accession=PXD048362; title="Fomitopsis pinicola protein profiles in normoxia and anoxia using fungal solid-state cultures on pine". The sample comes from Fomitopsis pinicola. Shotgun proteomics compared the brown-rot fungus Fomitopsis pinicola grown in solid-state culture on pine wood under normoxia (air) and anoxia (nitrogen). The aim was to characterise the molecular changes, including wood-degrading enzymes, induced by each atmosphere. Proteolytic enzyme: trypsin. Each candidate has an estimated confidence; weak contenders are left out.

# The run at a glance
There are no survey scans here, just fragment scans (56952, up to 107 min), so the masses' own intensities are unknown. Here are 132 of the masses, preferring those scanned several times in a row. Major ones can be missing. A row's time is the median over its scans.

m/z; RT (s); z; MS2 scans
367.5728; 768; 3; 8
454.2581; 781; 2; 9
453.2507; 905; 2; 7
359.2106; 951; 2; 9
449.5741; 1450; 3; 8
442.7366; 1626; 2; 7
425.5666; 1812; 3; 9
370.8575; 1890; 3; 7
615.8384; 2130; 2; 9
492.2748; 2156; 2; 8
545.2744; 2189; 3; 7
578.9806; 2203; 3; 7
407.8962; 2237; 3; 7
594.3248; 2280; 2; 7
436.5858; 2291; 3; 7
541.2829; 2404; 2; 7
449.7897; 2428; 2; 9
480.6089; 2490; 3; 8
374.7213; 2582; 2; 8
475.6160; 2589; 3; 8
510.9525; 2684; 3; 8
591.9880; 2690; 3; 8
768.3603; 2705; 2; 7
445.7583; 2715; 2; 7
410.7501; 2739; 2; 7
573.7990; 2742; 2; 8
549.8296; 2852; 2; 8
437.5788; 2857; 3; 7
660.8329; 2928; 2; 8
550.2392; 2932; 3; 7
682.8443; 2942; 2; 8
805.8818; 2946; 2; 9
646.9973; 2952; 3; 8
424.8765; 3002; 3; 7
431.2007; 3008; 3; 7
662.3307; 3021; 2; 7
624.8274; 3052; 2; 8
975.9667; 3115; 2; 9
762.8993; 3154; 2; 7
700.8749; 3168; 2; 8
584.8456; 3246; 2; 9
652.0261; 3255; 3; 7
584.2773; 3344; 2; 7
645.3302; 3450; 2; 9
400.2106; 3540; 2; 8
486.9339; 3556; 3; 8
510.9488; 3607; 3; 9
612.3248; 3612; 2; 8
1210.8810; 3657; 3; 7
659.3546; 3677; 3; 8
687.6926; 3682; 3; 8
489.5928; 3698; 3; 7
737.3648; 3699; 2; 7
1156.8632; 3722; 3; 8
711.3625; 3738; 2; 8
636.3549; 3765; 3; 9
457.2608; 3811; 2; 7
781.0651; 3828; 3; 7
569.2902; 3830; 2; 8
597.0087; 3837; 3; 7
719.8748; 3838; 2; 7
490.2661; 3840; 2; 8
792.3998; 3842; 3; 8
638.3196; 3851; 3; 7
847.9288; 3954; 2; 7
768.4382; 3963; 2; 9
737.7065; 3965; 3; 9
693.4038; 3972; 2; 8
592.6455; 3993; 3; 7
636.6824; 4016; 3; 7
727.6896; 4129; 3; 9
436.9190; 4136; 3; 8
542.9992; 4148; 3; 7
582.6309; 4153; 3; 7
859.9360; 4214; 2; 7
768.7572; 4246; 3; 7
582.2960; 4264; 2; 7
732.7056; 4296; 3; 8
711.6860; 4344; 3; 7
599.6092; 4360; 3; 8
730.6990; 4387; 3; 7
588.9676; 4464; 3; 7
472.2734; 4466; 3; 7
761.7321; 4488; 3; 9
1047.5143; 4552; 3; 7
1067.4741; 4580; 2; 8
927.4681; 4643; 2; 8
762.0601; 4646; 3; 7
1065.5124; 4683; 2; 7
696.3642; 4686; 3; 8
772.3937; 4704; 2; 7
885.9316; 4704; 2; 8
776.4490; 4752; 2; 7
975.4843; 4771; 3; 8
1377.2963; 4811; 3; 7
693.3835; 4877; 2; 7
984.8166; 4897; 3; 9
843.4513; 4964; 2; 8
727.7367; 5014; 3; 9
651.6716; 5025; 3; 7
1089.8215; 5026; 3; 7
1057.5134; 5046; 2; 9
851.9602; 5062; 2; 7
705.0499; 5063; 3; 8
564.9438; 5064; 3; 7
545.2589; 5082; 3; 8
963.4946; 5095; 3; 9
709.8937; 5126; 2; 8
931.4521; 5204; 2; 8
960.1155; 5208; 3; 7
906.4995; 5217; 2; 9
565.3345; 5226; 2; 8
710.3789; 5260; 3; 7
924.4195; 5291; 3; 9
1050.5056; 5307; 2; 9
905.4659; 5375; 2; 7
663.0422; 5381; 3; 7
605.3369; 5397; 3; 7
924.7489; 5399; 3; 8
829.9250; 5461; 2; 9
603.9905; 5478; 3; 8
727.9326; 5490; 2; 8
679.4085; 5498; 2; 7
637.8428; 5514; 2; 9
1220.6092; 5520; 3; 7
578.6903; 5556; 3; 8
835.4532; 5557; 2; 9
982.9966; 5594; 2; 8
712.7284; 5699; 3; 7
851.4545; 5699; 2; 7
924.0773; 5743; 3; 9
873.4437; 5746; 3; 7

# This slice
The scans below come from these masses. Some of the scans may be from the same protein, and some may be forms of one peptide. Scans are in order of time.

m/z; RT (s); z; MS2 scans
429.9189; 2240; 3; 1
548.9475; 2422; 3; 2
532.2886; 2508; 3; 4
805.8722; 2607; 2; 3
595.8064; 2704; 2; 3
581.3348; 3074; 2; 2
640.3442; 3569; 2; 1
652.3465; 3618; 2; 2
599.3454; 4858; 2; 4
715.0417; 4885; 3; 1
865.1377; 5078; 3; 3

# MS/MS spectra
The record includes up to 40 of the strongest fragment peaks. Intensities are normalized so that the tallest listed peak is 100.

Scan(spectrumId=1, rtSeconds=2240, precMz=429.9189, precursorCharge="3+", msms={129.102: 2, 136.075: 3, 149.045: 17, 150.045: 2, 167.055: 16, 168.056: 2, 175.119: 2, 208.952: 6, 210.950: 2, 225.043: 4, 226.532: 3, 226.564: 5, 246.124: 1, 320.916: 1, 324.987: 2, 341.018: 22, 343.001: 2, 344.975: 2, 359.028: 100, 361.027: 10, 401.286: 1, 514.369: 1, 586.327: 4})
Possible identities:
- YGKEPAQILLR (high, 90%)
Protein: Aldo/keto reductase (DAEQUDRAFT_510946, A0A165TB85, Daedalea quercina)
Fragment matches: 175.12 (y1) | 401.29 (y3) | 514.37 (y4) | 136.08 (imm. Y)

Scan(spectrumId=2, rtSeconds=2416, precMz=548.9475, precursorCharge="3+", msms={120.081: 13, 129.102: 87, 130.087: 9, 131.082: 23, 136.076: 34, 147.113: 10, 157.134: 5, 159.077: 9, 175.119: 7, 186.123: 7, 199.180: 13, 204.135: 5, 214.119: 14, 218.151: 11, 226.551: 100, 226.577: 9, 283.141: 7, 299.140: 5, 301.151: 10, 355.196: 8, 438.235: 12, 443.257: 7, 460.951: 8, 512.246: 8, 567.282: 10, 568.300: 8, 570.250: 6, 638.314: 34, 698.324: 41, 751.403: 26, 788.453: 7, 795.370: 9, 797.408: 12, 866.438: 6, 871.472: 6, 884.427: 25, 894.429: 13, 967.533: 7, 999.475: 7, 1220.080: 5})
Possible identities:
- YYKDAPGVLAEGYAK (very high, 99%)
Protein: a variant or close relative of Cytochrome P450 (FOMPIDRAFT_132141, S8F2E8, Fomitopsis schrenkii)
Fragment matches: 147.11 (y1) | 218.15 (y2) | 438.24 (y4) | 567.28 (y5) | 638.31 (y6) | 751.40 (y7) | 570.25 (b4) | 795.37 (b7) | 894.43 (b8) | 129.10 (y1-H2O) | 130.09 (y1-NH3) | 299.14 (a2) | 866.44 (a8) | 136.08 (imm. Y)
Looks chimeric with: VNSVWSSYR (2+, m/z 549.27): 175.12 (y1) | 214.12 (b2) | 301.15 (b3) | 512.25 (y4) | 698.32 (y5) | 884.43 (y7)

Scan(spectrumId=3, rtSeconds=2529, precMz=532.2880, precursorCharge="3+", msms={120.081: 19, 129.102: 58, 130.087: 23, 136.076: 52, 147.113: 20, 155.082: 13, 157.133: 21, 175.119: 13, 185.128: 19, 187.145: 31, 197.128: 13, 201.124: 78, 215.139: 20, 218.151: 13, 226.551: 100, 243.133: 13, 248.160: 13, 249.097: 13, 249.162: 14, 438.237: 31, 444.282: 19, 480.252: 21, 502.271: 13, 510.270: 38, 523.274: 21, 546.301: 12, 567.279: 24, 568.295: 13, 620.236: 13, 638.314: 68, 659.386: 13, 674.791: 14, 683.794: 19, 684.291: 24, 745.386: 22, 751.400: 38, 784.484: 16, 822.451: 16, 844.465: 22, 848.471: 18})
Possible identities:
- LYKDAPGVLAEGYAK (very high, 99%)
Protein: Cytochrome P450 (FOMPIDRAFT_132141, S8F2E8, Fomitopsis schrenkii)
Fragment matches: 147.11 (y1) | 218.15 (y2) | 438.24 (y4) | 567.28 (y5) | 638.31 (y6) | 751.40 (y7) | 745.39 (b7) | 844.47 (b8) | 129.10 (y1-H2O) | 130.09 (y1-NH3) | 201.12 (y2-NH3) | 502.27 (b4-H2O) | 249.16 (a2) | 155.08 (int(PG)) | 157.13 (int(LA-CO)) | 185.13 (int(LA)) | 136.08 (imm. Y)

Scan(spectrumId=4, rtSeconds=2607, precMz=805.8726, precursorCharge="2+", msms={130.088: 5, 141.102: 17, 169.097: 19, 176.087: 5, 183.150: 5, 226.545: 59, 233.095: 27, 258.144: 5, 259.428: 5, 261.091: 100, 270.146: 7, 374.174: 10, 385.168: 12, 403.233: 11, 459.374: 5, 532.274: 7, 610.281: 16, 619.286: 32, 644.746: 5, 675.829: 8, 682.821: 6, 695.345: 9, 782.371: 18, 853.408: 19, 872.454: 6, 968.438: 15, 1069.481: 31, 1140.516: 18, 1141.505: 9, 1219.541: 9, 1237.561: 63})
Possible identities:
- MELPATDASYEQQK (moderate, 75%)
Fragment matches: 403.23 (y3) | 532.27 (y4) | 695.35 (y5) | 782.37 (y6) | 853.41 (y7) | 968.44 (y8) | 1069.48 (y9) | 1140.52 (y10) | 1237.56 (y11) | 619.29 (y11++) | 675.83 (y12++) | 261.09 (b2) | 374.17 (b3) | 130.09 (y1-NH3) | 258.14 (y2-NH3) | 610.28 (y11-H2O++) | 233.10 (a2) | 141.10 (int(PA-CO)) | 169.10 (int(PA)) | 270.15 (int(PAT))

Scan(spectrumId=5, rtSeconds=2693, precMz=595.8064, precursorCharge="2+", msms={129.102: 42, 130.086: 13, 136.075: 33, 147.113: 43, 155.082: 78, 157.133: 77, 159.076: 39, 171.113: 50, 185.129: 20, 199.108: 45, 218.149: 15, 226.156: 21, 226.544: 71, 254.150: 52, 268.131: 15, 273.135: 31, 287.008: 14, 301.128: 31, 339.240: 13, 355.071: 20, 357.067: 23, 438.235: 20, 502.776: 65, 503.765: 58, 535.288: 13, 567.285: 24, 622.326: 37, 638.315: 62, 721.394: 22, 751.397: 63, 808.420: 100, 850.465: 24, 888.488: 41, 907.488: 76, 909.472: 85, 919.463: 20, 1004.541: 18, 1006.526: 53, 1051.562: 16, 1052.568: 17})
Compared with scan 3, the neutral mass is about 404.24 Da lighter. The peaks in common include that scan's y1, y2, y4, y6 and y7.
Possible identities:
- DAPGVLAEGYAK (very high, 99%)
Protein: Cytochrome P450 (FOMPIDRAFT_132141, S8F2E8, Fomitopsis schrenkii)
Fragment matches: 147.11 (y1) | 218.15 (y2) | 438.24 (y4) | 638.32 (y6) | 751.40 (y7) | 850.47 (y8) | 907.49 (y9) | 1004.54 (y10) | 502.78 (y10++) | 129.10 (y1-H2O) | 130.09 (y1-NH3) | 535.29 (b6-H2O) | 159.08 (a2) | 254.15 (int(PGV)) | 136.08 (imm. Y)
Looks chimeric with: ALPTSVSASMVK (2+, m/z 595.83): 185.13 (b2) | 622.33 (y6) | 721.39 (y7) | 808.42 (y8) | 909.47 (y9) | 1006.53 (y10)

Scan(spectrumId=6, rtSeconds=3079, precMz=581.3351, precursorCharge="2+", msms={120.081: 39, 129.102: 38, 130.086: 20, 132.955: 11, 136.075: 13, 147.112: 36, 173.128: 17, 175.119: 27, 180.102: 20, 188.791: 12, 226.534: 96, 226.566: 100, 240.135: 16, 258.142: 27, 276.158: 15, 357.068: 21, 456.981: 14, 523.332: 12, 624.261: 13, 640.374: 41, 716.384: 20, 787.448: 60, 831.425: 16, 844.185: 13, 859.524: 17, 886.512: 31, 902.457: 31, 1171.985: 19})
Possible identities:
- RIALADFVEK (high, 90%)
Protein: Enoyl reductase (ER) domain-containing protein (FOMPIDRAFT_1116715, S8EJ12, Fomitopsis schrenkii)
Fragment matches: 147.11 (y1) | 276.16 (y2) | 640.37 (b6) | 787.45 (b7) | 886.51 (b8) | 129.10 (y1-H2O) | 130.09 (y1-NH3) | 258.14 (y2-H2O) | 120.08 (imm. F)

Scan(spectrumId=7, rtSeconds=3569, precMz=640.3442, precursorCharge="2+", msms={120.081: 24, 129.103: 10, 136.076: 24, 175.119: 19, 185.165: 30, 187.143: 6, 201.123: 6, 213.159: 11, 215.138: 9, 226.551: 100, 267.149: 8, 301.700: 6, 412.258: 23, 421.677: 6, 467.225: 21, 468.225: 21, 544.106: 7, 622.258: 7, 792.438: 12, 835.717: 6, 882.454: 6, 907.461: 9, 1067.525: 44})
Possible identities:
- VISGMTQGIFAR (high, 90%)
Protein: ornithine carbamoyltransferase (FOMPIDRAFT_1024036, S8E9E7, Fomitopsis schrenkii)
Fragment matches: 175.12 (y1) | 792.44 (y7) | 1067.53 (y10) | 213.16 (b2) | 185.17 (a2) | 120.08 (imm. F)

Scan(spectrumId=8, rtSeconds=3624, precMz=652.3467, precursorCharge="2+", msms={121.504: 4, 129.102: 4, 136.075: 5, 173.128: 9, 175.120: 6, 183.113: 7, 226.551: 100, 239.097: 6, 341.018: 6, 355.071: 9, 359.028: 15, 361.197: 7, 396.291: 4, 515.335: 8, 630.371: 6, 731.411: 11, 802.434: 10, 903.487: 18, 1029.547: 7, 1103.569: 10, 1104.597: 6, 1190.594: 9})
Possible identities:
- ISAETATDLLGGR (very high, 99%)
Protein: ornithine carbamoyltransferase (FOMPIDRAFT_1024036, S8E9E7, Fomitopsis schrenkii)
Fragment matches: 175.12 (y1) | 515.34 (y5) | 731.41 (y7) | 802.43 (y8) | 903.49 (y9) | 1103.57 (y11) | 1190.59 (y12) | 183.11 (b2-H2O) | 173.13 (a2)

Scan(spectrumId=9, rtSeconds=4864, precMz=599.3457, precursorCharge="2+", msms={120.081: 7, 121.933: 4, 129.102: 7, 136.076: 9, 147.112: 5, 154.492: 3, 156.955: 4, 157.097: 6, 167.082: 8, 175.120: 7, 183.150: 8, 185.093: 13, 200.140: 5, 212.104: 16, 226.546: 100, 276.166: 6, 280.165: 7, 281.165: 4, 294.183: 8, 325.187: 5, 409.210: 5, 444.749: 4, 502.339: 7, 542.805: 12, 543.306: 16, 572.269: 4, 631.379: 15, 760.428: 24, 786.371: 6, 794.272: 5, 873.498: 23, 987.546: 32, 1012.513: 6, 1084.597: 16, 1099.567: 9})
Possible identities:
- IPNLEELITR (very high, 99%)
Protein: Enoyl reductase (ER) domain-containing protein (FOMPIDRAFT_1116715, S8EJ12, Fomitopsis schrenkii)
Fragment matches: 175.12 (y1) | 276.17 (y2) | 502.34 (y4) | 631.38 (y5) | 760.43 (y6) | 873.50 (y7) | 987.55 (y8) | 1084.60 (y9) | 542.81 (y9++) | 325.19 (b3) | 183.15 (a2) | 543.31 (y9++ iso1)

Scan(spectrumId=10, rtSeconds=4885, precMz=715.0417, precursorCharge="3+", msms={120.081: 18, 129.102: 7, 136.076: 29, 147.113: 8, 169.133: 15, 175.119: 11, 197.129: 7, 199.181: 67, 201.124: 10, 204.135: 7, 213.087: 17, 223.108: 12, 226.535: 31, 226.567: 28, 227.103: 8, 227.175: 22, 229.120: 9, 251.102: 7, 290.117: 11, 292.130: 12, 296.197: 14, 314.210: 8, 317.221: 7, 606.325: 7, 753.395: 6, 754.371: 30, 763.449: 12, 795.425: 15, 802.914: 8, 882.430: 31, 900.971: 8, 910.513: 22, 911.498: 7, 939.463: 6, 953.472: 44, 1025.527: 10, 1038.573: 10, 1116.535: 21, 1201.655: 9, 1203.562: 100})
Possible identities:
- ETLPVVMGHEFSGTIVELGK (low, 60%)
Protein: Enoyl reductase (ER) domain-containing protein (FOMPIDRAFT_1116715, S8EJ12, Fomitopsis schrenkii), if the peptide is right
Fragment matches: 147.11 (y1) | 204.14 (y2) | 317.22 (y3) | 129.10 (y1-H2O) | 213.09 (b2-H2O) | 120.08 (imm. F)
Looks chimeric with: IISYAQGFMLMR (2+, m/z 715.37): 175.12 (y1) | 227.18 (b2) | 754.37 (y6) | 882.43 (y7) | 953.47 (y8) | 1116.54 (y9) | 1203.56 (y10)

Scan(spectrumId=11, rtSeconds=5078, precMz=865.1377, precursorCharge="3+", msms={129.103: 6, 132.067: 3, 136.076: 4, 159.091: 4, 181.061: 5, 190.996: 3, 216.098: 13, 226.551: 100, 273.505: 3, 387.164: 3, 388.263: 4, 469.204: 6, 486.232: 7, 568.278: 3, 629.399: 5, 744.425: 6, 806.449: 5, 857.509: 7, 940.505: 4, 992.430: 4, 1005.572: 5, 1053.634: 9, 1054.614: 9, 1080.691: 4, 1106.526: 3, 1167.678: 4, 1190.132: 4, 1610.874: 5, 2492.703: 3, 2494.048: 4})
Possible identities:
- SQGNVVEVAVWEKNPVIDIGALQK (high, 90%)
Protein: Enoyl reductase (ER) domain-containing protein (FOMPIDRAFT_1116715, S8EJ12, Fomitopsis schrenkii)
Fragment matches: 629.40 (y6) | 744.43 (y7) | 857.51 (y8) | 1053.63 (y10) | 1167.68 (y11) | 216.10 (b2) | 387.16 (b4) | 486.23 (b5) | 129.10 (y1-H2O) | 469.20 (b5-NH3) | 568.28 (b6-NH3) | 159.09 (imm. W)

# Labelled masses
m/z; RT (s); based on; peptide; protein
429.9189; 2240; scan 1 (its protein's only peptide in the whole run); YGKEPAQILLR; Aldo/keto reductase (A0A165TB85) (rests on one peptide)
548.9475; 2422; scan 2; YYKDAPGVLAEGYAK; a variant or close relative of Cytochrome P450 (S8F2E8)
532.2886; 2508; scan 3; LYKDAPGVLAEGYAK; Cytochrome P450 (S8F2E8)
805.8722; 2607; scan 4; MELPATDASYEQQK (uncertain); -
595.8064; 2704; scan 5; DAPGVLAEGYAK; Cytochrome P450 (S8F2E8)
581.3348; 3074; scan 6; RIALADFVEK; Enoyl reductase (ER) domain-containing protein (S8EJ12)
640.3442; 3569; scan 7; VISGMTQGIFAR; ornithine carbamoyltransferase (S8E9E7)
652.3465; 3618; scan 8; ISAETATDLLGGR; ornithine carbamoyltransferase (S8E9E7)
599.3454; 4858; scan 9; IPNLEELITR; Enoyl reductase (ER) domain-containing protein (S8EJ12)
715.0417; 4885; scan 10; ETLPVVMGHEFSGTIVELGK (uncertain); Enoyl reductase (ER) domain-containing protein (S8EJ12), if the peptide is right
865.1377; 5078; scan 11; SQGNVVEVAVWEKNPVIDIGALQK; Enoyl reductase (ER) domain-containing protein (S8EJ12)

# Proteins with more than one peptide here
- Scans 2, 3 and 5: 3 peptides of Cytochrome P450 (FOMPIDRAFT_132141, S8F2E8, Fomitopsis schrenkii) or of its close relatives.
- Scans 6, 9 and 11: 3 peptides of Enoyl reductase (ER) domain-containing protein (FOMPIDRAFT_1116715, S8EJ12, Fomitopsis schrenkii). These scans cover residues 260-283 and 310-329 of its 346 residues. Scan 10 may belong here too.
- Scans 7 and 8: 2 peptides of ornithine carbamoyltransferase (FOMPIDRAFT_1024036, S8E9E7, Fomitopsis schrenkii). These scans cover residues 76-88 and 111-122 of its 382 residues.